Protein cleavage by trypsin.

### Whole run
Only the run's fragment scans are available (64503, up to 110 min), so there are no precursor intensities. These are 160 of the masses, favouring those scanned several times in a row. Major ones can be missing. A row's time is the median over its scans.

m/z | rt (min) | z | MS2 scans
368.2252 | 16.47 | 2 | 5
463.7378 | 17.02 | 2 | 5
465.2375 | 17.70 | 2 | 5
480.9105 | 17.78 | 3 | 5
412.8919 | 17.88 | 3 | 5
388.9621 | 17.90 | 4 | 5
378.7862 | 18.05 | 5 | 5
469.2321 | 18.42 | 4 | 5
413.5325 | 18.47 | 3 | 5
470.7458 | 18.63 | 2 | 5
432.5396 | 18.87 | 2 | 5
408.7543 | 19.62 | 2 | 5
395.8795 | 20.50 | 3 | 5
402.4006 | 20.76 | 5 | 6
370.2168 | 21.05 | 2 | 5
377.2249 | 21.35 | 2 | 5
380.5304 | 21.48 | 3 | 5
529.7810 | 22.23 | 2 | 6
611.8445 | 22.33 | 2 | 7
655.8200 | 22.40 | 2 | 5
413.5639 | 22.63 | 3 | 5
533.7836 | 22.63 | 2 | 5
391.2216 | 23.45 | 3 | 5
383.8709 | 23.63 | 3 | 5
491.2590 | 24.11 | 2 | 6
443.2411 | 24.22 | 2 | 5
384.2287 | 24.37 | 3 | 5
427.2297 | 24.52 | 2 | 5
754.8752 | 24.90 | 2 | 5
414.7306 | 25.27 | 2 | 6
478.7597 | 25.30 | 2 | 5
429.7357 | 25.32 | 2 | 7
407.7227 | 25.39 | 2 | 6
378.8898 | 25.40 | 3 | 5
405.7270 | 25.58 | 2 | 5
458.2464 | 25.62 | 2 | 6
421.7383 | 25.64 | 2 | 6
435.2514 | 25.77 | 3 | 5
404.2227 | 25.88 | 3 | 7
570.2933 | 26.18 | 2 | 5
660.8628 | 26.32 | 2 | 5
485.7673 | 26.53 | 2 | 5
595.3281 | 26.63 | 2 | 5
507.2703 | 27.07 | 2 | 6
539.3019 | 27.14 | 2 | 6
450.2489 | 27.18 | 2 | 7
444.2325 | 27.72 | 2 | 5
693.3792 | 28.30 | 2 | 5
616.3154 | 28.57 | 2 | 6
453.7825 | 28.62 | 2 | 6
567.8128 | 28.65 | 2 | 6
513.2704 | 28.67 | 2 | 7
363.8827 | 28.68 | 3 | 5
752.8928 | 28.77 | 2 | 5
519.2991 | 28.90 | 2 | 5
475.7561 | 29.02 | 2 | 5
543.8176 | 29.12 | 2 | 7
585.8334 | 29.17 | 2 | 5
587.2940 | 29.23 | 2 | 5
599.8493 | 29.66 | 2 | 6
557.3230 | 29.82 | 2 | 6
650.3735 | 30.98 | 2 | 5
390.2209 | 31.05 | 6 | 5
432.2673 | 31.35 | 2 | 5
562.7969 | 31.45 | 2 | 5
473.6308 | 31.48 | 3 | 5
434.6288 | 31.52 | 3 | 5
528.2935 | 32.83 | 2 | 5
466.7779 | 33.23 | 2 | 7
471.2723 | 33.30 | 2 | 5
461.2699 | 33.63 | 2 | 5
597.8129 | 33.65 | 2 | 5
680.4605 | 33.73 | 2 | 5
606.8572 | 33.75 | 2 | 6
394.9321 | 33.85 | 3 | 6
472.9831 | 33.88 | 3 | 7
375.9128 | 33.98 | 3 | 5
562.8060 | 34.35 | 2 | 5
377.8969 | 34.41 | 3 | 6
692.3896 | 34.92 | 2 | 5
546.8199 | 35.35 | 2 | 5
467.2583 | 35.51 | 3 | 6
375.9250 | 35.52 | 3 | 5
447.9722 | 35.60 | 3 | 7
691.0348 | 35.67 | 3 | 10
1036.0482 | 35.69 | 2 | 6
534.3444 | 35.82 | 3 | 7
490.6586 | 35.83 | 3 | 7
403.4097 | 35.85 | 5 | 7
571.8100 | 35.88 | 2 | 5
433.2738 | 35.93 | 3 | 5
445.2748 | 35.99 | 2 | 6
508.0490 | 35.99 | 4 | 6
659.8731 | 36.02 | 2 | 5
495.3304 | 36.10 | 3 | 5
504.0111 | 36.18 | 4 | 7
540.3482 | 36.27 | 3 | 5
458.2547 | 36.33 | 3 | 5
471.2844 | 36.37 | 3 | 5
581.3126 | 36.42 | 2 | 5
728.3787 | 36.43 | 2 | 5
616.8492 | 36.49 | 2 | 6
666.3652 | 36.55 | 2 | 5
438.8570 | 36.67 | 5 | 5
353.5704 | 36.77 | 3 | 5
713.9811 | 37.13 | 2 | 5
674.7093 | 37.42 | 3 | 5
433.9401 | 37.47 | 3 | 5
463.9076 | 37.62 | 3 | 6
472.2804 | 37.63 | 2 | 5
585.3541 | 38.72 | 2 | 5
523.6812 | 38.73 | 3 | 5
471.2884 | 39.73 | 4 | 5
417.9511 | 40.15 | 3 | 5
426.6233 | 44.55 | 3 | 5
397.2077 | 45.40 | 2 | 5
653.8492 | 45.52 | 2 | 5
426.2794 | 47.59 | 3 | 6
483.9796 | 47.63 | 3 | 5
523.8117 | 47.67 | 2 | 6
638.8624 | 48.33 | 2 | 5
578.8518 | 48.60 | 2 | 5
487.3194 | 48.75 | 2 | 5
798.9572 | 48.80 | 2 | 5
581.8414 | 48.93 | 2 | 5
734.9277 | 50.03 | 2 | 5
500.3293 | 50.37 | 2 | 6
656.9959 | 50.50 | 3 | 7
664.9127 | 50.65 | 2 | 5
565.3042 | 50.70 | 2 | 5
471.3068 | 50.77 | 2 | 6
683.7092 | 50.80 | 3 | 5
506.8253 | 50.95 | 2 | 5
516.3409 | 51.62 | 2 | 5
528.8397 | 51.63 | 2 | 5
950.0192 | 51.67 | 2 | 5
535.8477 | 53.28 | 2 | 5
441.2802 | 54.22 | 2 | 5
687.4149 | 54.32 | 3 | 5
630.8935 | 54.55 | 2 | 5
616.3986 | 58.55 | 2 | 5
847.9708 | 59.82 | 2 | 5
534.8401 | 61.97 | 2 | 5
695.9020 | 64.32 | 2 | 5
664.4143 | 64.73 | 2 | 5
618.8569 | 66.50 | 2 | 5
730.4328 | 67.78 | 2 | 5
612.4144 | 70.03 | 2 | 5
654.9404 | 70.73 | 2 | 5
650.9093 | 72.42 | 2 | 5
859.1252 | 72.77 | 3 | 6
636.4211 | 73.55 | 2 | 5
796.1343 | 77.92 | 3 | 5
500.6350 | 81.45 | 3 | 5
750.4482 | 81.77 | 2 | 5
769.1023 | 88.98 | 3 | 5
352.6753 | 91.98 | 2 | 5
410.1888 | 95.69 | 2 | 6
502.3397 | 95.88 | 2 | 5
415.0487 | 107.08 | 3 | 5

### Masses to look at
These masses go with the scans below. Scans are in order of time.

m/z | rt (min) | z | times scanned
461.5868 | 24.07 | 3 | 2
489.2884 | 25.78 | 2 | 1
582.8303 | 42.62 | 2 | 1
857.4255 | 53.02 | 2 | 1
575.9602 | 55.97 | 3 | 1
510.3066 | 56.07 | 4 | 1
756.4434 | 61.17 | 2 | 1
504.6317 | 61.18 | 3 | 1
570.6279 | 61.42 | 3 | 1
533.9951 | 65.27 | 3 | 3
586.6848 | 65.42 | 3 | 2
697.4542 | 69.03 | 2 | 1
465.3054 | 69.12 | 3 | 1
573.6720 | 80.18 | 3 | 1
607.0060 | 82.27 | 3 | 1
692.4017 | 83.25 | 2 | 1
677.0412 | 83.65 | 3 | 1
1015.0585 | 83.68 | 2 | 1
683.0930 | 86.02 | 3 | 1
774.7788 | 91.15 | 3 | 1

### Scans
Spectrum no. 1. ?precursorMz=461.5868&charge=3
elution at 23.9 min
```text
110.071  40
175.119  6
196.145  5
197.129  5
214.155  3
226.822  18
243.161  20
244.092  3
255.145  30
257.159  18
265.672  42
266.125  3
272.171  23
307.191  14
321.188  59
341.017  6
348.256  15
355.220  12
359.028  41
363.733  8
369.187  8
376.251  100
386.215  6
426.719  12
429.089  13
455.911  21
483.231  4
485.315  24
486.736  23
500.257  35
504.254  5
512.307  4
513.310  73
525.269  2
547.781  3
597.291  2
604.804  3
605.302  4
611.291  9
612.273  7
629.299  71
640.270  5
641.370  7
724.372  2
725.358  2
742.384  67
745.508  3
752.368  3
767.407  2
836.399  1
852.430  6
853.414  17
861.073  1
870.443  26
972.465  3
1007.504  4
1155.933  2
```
Best candidate: [TMTpro]-AHQIENNPR
ID confidence: near certain, 99%
Other possibilities: -
Annotated peaks:
110.07	imm(H)
175.12	y1
244.09	internal EN
255.15	y2-NH3
257.16	b2++
266.13	internal HQ
272.17	y2
321.19	b3++
348.26	a1
369.19	y3-NH3
376.25	b1
386.22	y3
426.72	y7-H2O++
455.91	precursor-NH3+++
483.23	y4-NH3
485.32	a2
500.26	y4
504.25	y8++
513.31	b2
547.78	b7-NH3++
611.29	y5-H2O
612.27	y5-NH3
629.30	y5
641.37	b3
724.37	y6-H2O
725.36	y6-NH3
742.38	y6
852.43	y7-H2O
853.41	y7-NH3
870.44	y7
1007.50	y8

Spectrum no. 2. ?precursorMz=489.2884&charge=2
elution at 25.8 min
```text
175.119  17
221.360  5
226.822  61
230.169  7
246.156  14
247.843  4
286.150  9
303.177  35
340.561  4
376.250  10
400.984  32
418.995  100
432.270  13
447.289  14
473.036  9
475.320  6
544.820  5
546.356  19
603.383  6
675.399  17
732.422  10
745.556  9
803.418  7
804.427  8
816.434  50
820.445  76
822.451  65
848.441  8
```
Best candidate: [TMTpro]-AALDGAR
ID confidence: likely, 75%
Other possibilities: another sequence or form [long shot, 25%]
Annotated peaks:
175.12	y1
246.16	y2
286.15	y3-NH3
303.18	y3
376.25	b1
447.29	b2
675.40	b4
732.42	b5

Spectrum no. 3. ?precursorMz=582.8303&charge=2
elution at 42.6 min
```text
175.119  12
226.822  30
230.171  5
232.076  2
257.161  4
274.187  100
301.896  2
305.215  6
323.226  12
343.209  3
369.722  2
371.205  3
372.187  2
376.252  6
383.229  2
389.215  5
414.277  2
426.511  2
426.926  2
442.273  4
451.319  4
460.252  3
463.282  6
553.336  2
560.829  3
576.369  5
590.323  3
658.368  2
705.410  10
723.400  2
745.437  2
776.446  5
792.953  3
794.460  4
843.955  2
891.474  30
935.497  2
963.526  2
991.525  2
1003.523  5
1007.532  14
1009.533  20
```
Best candidate: [TMTpro]-ASLEAN[Deamidated]VR
ID confidence: near certain, 99%
Other possibilities: -
Annotated peaks:
175.12	y1
257.16	y2-NH3
274.19	y2
305.22	intact tag
371.21	y3-H2O
372.19	y3-NH3
376.25	b1
389.22	y3
460.25	y4
463.28	b2
576.37	b3
705.41	b4
776.45	b5
891.47	b6

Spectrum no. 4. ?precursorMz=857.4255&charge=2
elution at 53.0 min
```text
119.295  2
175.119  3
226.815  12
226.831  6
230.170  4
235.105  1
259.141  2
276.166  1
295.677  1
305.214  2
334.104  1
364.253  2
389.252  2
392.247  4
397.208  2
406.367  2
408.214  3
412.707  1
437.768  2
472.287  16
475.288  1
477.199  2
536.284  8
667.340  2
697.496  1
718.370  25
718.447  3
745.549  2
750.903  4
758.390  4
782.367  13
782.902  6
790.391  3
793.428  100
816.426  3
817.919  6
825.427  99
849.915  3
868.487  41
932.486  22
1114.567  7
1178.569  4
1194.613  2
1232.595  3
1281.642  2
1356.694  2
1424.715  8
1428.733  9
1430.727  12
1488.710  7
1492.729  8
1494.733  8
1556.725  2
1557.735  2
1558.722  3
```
Best candidate: [TMTpro]-SM[Oxidation]QDPIADM[Oxidation]LTR
ID confidence: very likely, 90%
Other possibilities: -
Annotated peaks:
175.12	y1
259.14	y2-NH3
276.17	y2
305.21	intact tag
364.25	a1
389.25	y3
392.25	b1
472.29	y4-CH4SO
536.28	y4
667.34	b3
718.37	b4-CH4SO
782.37	b4
825.43	precursor-CH4SO++
868.49	y8-CH4SO
932.49	y8
1114.57	b8-CH4SO
1178.57	b8

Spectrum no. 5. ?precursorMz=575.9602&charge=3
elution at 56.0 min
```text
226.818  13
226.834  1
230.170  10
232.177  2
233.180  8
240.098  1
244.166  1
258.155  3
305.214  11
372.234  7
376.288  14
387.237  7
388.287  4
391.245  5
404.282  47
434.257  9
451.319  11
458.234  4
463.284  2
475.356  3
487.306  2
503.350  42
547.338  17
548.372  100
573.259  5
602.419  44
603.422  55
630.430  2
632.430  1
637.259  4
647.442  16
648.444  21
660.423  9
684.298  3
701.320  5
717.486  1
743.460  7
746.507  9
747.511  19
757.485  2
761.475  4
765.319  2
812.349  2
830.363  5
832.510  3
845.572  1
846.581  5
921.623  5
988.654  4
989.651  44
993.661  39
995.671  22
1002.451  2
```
Best candidate: [TMTpro]-ELLTAEQDAEM[Oxidation]R
ID confidence: very likely, 90%
Other possibilities: -
Annotated peaks:
258.16	y2-CH4SO
305.21	intact tag
434.26	b1
458.23	y4-CH4SO
547.34	b2
573.26	y5-CH4SO
632.43	a3
637.26	y5
660.42	b3
701.32	y6-CH4SO
743.46	b4-H2O
761.48	b4
765.32	y6
830.36	y7-CH4SO
832.51	b5
1002.45	y9-CH4SO

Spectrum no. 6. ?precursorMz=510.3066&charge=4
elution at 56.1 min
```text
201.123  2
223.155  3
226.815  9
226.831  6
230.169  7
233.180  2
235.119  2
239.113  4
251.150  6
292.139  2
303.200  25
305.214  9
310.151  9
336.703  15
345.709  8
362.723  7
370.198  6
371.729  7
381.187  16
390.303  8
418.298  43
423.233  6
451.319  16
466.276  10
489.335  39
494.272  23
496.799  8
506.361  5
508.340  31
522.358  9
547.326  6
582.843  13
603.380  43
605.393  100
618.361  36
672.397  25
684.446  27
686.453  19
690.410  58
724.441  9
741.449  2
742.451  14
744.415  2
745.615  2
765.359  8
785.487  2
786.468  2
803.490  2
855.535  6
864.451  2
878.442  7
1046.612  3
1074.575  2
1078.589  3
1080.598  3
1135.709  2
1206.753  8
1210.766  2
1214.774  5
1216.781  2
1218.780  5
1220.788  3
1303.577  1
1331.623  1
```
Best candidate: [TMTpro]-IANSIAATHLHPGK[TMTpro]
ID confidence: near certain, 99%
Other possibilities: -
Annotated peaks:
201.12	internal SI
223.16	internal HL-CO
235.12	internal HP
239.11	internal TH
251.15	internal HL
292.14	internal HPG
303.20	y3++
305.21	intact tag
310.15	internal ATH
371.73	y4++
381.19	internal AATH
390.30	a1
418.30	b1
423.23	internal ATHL
451.32	y1
489.34	b2
496.80	y6++
508.34	y2
547.33	y7++
582.84	y8++
603.38	b3
605.39	y3
618.36	y9++
672.40	b4-H2O
690.41	b4
724.44	y4-H2O
742.45	y4
785.49	b5-H2O
786.47	b5-NH3
803.49	b5
855.54	y5
1046.61	b8

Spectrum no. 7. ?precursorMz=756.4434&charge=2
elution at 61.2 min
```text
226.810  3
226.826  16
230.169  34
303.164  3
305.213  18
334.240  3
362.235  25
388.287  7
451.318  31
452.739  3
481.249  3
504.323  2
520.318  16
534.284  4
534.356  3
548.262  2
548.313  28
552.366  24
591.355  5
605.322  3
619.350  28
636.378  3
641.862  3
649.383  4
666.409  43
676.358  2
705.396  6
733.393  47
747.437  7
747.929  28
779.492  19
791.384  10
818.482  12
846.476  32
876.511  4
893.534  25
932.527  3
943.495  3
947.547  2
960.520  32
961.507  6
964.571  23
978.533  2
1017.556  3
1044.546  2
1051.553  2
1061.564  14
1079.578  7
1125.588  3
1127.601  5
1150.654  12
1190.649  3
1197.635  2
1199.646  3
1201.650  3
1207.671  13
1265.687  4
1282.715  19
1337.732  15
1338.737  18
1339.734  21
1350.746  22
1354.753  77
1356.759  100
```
Best candidate: [TMTpro]-GWANLNTK[TMTpro]
ID confidence: near certain, 99%
Other possibilities: -
Annotated peaks:
305.21	intact tag
334.24	a1
362.24	b1
451.32	y1
520.32	a2
534.36	y2-H2O
548.31	b2
552.37	y2
591.36	a3
619.35	b3
649.38	y3-NH3
666.41	y3
705.40	a4
733.39	b4
747.44	precursor-H2O++
747.93	precursor-NH3++
779.49	y4
818.48	a5
846.48	b5
876.51	y5-NH3
893.53	y5
932.53	a6
943.50	b6-NH3
947.55	y6-NH3
960.52	b6
964.57	y6
1044.55	b7-NH3
1061.56	b7
1150.65	y7

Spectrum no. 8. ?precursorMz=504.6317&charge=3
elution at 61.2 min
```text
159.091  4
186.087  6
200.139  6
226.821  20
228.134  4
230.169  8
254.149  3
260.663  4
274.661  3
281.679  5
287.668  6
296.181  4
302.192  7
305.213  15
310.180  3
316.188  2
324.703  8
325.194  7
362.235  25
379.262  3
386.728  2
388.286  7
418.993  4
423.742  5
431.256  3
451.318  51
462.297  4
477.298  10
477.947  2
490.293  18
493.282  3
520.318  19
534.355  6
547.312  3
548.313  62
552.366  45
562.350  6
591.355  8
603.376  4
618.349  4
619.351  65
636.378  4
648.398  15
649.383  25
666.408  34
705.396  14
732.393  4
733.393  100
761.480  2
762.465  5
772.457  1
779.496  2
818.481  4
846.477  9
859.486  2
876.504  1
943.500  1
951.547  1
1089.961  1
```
The same neutral mass as scan 7, in a different charge state and at about the same time. The peaks in common include that scan's b2, b3, b4, b5, y1, y2, y3 and y4.
Best candidate: [TMTpro]-GWANLNTK[TMTpro]
ID confidence: near certain, 99%
Other possibilities: -
Annotated peaks:
159.09	imm(W)
186.09	internal AN
200.14	internal NL-CO
228.13	internal NL
305.21	intact tag
324.70	y3-H2O++
325.19	y3-NH3++
362.24	b1
451.32	y1
520.32	a2
534.36	y2-H2O
548.31	b2
552.37	y2
591.36	a3
619.35	b3
648.40	y3-H2O
649.38	y3-NH3
666.41	y3
705.40	a4
733.39	b4
761.48	y4-H2O
762.47	y4-NH3
779.50	y4
818.48	a5
846.48	b5
876.50	y5-NH3
943.50	b6-NH3

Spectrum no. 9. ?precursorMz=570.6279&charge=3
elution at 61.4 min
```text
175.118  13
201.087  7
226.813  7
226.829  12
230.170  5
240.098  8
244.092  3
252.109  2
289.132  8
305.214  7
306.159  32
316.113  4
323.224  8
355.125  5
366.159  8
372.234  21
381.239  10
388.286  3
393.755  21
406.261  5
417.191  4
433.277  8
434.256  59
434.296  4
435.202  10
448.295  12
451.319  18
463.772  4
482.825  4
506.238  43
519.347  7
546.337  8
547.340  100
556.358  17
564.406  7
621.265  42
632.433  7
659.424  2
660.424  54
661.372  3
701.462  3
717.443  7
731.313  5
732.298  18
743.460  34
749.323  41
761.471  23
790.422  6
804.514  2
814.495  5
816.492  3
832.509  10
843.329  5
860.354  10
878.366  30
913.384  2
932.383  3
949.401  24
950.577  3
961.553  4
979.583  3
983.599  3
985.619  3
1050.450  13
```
Relative to scan 5, this peptide measures about 16.00 Da lighter. Recurring here: that scan's b1, b2, b3, b4 and b5. Shifted by that mass: that scan's y5 to 621.27, y6 to 749.32.
Best candidate: [TMTpro]-ELLTAEQDAEMR
ID confidence: near certain, 99%
Other possibilities: -
Annotated peaks:
175.12	y1
201.09	internal AE
244.09	internal QD
289.13	y2-NH3
305.21	intact tag
306.16	y2
316.11	internal DAE
366.16	y6-H2O++
406.26	a1
417.19	y3-H2O
434.26	b1
435.20	y3
506.24	y4
519.35	a2
547.34	b2
621.27	y5
632.43	a3
660.42	b3
731.31	y6-H2O
732.30	y6-NH3
743.46	b4-H2O
749.32	y6
761.47	b4
804.51	a5
814.50	b5-H2O
832.51	b5
860.35	y7-H2O
878.37	y7
932.38	y8-NH3
949.40	y8
961.55	b6
1050.45	y9

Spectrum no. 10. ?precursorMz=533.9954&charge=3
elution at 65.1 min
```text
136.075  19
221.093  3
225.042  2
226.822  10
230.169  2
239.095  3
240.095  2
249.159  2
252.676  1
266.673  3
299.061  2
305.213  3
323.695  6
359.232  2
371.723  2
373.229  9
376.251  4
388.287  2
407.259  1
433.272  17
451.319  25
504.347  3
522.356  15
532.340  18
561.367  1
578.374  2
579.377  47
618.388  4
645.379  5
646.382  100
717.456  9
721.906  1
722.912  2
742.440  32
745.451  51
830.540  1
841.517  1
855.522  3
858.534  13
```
Best candidate: [TMTpro]-AGVNVLYGAK[TMTpro]
ID confidence: near certain, 99%
Other possibilities: -
Annotated peaks:
136.08	imm(Y)
221.09	internal YG
305.21	intact tag
371.72	y4++
376.25	b1
433.27	b2
451.32	y1
504.35	a3
522.36	y2
532.34	b3
561.37	y3-H2O
579.38	y3
618.39	a4
646.38	b4
717.46	a5
742.44	y4
745.45	b5
830.54	a6
855.52	y5
858.53	b6

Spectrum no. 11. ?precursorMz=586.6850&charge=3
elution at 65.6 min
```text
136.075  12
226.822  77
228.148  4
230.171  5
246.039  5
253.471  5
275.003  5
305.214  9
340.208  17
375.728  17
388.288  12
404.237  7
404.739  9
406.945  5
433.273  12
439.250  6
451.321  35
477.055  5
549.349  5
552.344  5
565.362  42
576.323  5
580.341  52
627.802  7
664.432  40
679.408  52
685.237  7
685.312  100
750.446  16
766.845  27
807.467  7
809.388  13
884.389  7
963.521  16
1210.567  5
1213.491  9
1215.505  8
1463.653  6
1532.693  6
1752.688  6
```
Best candidate: [TMTpro]-GAFVAGSSIVNK[TMTpro]
ID confidence: near certain, 99%
Other possibilities: -
Annotated peaks:
305.21	intact tag
433.27	b2
451.32	y1
552.34	a3
565.36	y2
580.34	b3
664.43	y3
679.41	b4
750.45	b5
807.47	b6
963.52	b8-H2O

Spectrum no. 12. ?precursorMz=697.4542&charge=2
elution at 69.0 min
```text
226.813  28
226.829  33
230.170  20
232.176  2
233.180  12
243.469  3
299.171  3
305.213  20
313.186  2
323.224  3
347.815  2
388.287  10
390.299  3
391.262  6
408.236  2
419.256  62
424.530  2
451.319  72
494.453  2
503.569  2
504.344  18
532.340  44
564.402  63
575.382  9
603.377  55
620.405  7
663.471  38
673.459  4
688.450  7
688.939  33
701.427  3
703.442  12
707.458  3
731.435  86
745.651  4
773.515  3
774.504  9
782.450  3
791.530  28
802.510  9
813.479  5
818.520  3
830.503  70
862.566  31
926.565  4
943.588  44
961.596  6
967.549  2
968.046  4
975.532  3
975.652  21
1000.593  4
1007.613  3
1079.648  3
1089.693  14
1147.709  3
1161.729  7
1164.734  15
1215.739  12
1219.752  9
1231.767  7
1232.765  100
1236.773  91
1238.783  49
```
Best candidate: [TMTpro]-NLAQVLK[TMTpro]
ID confidence: near certain, 99%
Other possibilities: -
Annotated peaks:
299.17	internal AQV
305.21	intact tag
313.19	internal LAQ
391.26	a1
419.26	b1
451.32	y1
504.34	a2
532.34	b2
564.40	y2
575.38	a3
603.38	b3
663.47	y3
688.45	precursor-H2O++
688.94	precursor-NH3++
703.44	a4
731.44	b4
773.52	y4-H2O
774.50	y4-NH3
791.53	y4
802.51	a5
813.48	b5-NH3
830.50	b5
862.57	y5
926.57	b6-NH3
943.59	b6
975.65	y6

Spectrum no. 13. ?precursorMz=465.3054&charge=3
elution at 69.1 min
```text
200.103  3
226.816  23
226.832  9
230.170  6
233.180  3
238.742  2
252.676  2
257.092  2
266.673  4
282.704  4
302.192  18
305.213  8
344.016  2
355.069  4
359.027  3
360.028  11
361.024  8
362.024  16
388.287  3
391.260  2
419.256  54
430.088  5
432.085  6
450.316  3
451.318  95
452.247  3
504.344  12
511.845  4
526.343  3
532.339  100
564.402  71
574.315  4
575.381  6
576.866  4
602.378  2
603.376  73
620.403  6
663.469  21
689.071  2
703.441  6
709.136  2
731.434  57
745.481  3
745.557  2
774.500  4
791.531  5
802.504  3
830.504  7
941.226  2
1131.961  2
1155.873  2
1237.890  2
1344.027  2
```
Same neutral mass as scan 12, in a different charge state and at about the same time. Shared peaks include that scan's b2, b3, b4, b5, y1, y2, y3 and y4.
Best candidate: [TMTpro]-NLAQVLK[TMTpro]
ID confidence: near certain, 99%
Other possibilities: -
Annotated peaks:
200.10	internal AQ
282.70	y2++
305.21	intact tag
391.26	a1
419.26	b1
451.32	y1
504.34	a2
532.34	b2
564.40	y2
575.38	a3
603.38	b3
663.47	y3
703.44	a4
731.43	b4
774.50	y4-NH3
791.53	y4
802.50	a5
830.50	b5

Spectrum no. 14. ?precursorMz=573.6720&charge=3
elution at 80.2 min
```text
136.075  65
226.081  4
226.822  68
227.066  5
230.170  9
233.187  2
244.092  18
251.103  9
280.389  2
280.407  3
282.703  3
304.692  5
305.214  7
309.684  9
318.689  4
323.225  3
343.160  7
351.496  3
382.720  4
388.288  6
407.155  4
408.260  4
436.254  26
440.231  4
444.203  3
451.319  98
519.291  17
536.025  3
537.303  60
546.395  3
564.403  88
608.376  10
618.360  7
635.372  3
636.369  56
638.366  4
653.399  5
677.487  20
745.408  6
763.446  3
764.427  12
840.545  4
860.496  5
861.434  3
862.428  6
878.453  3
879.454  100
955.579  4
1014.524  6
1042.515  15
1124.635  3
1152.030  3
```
Best candidate: [TMTpro]-MTVQDYLLK[TMTpro]
ID confidence: near certain, 99%
Other possibilities: -
Annotated peaks:
136.08	imm(Y)
244.09	internal QD
282.70	y2++
305.21	intact tag
343.16	internal VQD
407.16	internal QDY
408.26	a1
436.25	b1
451.32	y1
519.29	b2-H2O
537.30	b2
546.40	y2-H2O
564.40	y2
608.38	a3
618.36	b3-H2O
636.37	b3
677.49	y3
764.43	b4
840.55	y4
862.43	b5-NH3
879.45	b5
955.58	y5
1014.52	a6
1042.52	b6

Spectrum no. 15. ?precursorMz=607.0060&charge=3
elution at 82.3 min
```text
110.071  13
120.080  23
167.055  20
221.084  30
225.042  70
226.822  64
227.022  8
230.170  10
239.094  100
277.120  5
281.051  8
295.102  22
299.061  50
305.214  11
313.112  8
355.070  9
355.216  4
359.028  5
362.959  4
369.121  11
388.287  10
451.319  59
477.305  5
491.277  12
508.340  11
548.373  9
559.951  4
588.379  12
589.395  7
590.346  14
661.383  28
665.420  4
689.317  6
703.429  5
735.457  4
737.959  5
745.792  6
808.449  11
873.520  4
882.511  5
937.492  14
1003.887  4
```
Best candidate: [TMTpro]-ADVAFEFFHK[TMTpro]
ID confidence: near certain, 99%
Other possibilities: -
Annotated peaks:
110.07	imm(H)
120.08	imm(F)
305.21	intact tag
451.32	y1
491.28	b2
588.38	y2
590.35	b3
661.38	b4
808.45	b5
882.51	y4
937.49	b6

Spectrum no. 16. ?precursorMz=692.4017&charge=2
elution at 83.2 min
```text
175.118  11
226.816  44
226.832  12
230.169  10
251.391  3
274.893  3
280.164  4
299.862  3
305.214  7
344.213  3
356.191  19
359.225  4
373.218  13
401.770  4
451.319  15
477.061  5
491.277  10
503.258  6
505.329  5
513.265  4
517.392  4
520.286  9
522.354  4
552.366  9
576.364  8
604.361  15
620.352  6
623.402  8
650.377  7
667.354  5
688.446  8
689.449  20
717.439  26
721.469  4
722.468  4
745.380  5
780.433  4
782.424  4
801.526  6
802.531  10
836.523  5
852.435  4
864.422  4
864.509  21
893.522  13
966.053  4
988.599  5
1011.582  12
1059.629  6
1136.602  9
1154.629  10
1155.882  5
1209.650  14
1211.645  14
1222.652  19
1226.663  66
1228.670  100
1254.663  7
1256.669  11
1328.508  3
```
Best candidate: [TMTpro]-GELLFFPTR
ID confidence: near certain, 99%
Other possibilities: -
Annotated peaks:
175.12	y1
305.21	intact tag
356.19	y3-NH3
373.22	y3
491.28	b2
503.26	y4-NH3
520.29	y4
576.36	a3
604.36	b3
667.35	y5
689.45	a4
717.44	b4
780.43	y6
836.52	a5
864.51	b5
893.52	y7
1011.58	b6

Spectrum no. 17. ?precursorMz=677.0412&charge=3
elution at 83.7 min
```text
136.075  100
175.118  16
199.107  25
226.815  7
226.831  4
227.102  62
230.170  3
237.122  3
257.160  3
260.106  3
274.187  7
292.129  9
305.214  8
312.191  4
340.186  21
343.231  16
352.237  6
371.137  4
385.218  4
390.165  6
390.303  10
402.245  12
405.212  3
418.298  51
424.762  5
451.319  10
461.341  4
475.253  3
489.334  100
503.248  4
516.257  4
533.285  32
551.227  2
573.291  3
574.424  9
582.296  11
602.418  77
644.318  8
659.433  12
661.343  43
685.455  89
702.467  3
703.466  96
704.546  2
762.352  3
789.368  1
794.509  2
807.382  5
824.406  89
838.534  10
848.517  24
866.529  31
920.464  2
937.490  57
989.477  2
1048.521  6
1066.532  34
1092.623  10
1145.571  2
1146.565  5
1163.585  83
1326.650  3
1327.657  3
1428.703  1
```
Best candidate: [TMTpro]-LAITYPEIYQMQVR
ID confidence: near certain, 99%
Other possibilities: -
Annotated peaks:
136.08	imm(Y)
175.12	y1
199.11	internal PE-CO
227.10	internal PE
257.16	y2-NH3
260.11	internal QM
274.19	y2
292.13	internal YQ
305.21	intact tag
340.19	internal PEI
385.22	y3-NH3
390.17	internal YPE
390.30	a1
402.25	y3
405.21	internal IYQ
418.30	b1
461.34	a2
475.25	internal ITYP
489.33	b2
503.25	internal YPEI
516.26	y4-NH3
533.29	y4
551.23	internal YQMQ
573.29	y9-H2O++
574.42	a3
582.30	y9++
602.42	b3
644.32	y5-NH3
661.34	y5
685.46	b4-H2O
703.47	b4
762.35	internal PEIYQM
807.38	y6-NH3
824.41	y6
838.53	a5
848.52	b5-H2O
866.53	b5
920.46	y7-NH3
937.49	y7
1048.52	y8-H2O
1066.53	y8
1092.62	b7
1145.57	y9-H2O
1146.57	y9-NH3
1163.59	y9
1326.65	y10
1327.66	y10 iso1

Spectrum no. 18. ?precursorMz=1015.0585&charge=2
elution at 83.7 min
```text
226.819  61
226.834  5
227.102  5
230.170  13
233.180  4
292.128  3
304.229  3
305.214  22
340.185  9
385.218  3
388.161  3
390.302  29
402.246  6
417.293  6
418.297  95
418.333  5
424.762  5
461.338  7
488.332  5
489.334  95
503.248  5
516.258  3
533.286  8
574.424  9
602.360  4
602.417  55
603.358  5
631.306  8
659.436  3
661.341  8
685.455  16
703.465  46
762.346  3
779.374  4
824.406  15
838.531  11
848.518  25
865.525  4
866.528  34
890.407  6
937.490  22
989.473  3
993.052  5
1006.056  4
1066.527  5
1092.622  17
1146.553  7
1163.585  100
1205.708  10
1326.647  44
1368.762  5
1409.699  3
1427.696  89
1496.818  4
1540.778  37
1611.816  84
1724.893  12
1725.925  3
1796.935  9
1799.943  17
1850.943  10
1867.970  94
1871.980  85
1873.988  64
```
Same neutral mass as scan 17, at another charge and at about the same time. The peaks in common include that scan's y3, y4, y5, y6, y7, y8, y9 and y10.
Best candidate: [TMTpro]-LAITYPEIYQMQVR
ID confidence: near certain, 99%
Other possibilities: -
Annotated peaks:
227.10	internal PE
292.13	internal YQ
305.21	intact tag
340.19	internal PEI
385.22	y3-NH3
388.16	internal QMQ
390.30	a1
402.25	y3
418.30	b1
461.34	a2
489.33	b2
503.25	internal YPEI
516.26	y4-NH3
533.29	y4
574.42	a3
602.42	b3
631.31	internal PEIYQ
661.34	y5
685.46	b4-H2O
703.47	b4
762.35	internal PEIYQM
824.41	y6
838.53	a5
848.52	b5-H2O
866.53	b5
937.49	y7
1006.06	precursor-H2O++
1066.53	y8
1092.62	b7
1146.55	y9-NH3
1163.59	y9
1205.71	b8
1326.65	y10
1368.76	b9
1427.70	y11
1496.82	b10
1540.78	y12
1611.82	y13

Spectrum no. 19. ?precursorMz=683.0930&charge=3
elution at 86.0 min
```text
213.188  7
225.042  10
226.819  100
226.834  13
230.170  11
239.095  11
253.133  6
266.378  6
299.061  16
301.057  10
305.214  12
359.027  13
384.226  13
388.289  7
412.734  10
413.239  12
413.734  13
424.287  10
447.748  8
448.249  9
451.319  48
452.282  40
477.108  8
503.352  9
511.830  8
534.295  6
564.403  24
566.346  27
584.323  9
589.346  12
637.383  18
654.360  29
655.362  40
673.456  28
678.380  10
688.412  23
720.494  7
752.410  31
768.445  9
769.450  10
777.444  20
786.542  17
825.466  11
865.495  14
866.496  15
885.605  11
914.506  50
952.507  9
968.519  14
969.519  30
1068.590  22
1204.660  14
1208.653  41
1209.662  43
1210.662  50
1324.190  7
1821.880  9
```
Best candidate: [TMTpro]-VVLGLVTPDEGVIK[TMTpro]
ID confidence: very likely, 90%
Other possibilities: -
Annotated peaks:
305.21	intact tag
451.32	y1
503.35	b2
564.40	y2
673.46	b4
720.49	y4
786.54	b5
885.61	b6
Likely co-fragmented peptide: [TMTpro]-FMALGSGVIIDADK[TMTpro], 3+, precursor 682.39. Ions: y2 566.35, y3 637.38, b3 654.36, y4 752.41, y5 865.50, b7 968.52

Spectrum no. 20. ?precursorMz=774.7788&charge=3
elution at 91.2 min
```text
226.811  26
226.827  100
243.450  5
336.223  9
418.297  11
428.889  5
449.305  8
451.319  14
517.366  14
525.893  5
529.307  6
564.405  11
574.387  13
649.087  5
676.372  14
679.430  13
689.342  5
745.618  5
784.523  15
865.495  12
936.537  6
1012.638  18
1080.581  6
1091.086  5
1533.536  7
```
Best candidate: [TMTpro]-LVGPLIDVMGSAGEDLK[TMTpro]
ID confidence: near certain, 99%
Other possibilities: -
Annotated peaks:
418.30	b1
451.32	y1
517.37	b2
564.41	y2
574.39	b3
679.43	y3
784.52	b5
865.50	y5
936.54	y6
1012.64	b7
1080.58	y8

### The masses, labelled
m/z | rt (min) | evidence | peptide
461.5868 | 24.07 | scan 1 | [TMTpro]-AHQIENNPR
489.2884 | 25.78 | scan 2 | [TMTpro]-AALDGAR (uncertain)
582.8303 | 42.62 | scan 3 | [TMTpro]-ASLEAN[Deamidated]VR
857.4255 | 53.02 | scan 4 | [TMTpro]-SM[Oxidation]QDPIADM[Oxidation]LTR
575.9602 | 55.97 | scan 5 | [TMTpro]-ELLTAEQDAEM[Oxidation]R
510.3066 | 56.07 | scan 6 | [TMTpro]-IANSIAATHLHPGK[TMTpro]
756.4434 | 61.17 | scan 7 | [TMTpro]-GWANLNTK[TMTpro]
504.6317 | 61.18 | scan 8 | [TMTpro]-GWANLNTK[TMTpro]
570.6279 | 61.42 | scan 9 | [TMTpro]-ELLTAEQDAEMR
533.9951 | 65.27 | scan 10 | [TMTpro]-AGVNVLYGAK[TMTpro]
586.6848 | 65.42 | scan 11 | [TMTpro]-GAFVAGSSIVNK[TMTpro]
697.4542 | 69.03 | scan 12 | [TMTpro]-NLAQVLK[TMTpro]
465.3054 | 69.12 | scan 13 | [TMTpro]-NLAQVLK[TMTpro]
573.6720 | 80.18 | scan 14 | [TMTpro]-MTVQDYLLK[TMTpro]
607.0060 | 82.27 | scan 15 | [TMTpro]-ADVAFEFFHK[TMTpro]
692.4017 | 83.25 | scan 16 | [TMTpro]-GELLFFPTR
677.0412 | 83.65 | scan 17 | [TMTpro]-LAITYPEIYQMQVR
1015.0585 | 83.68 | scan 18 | [TMTpro]-LAITYPEIYQMQVR
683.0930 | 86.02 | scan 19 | [TMTpro]-VVLGLVTPDEGVIK[TMTpro]
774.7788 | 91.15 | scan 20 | [TMTpro]-LVGPLIDVMGSAGEDLK[TMTpro]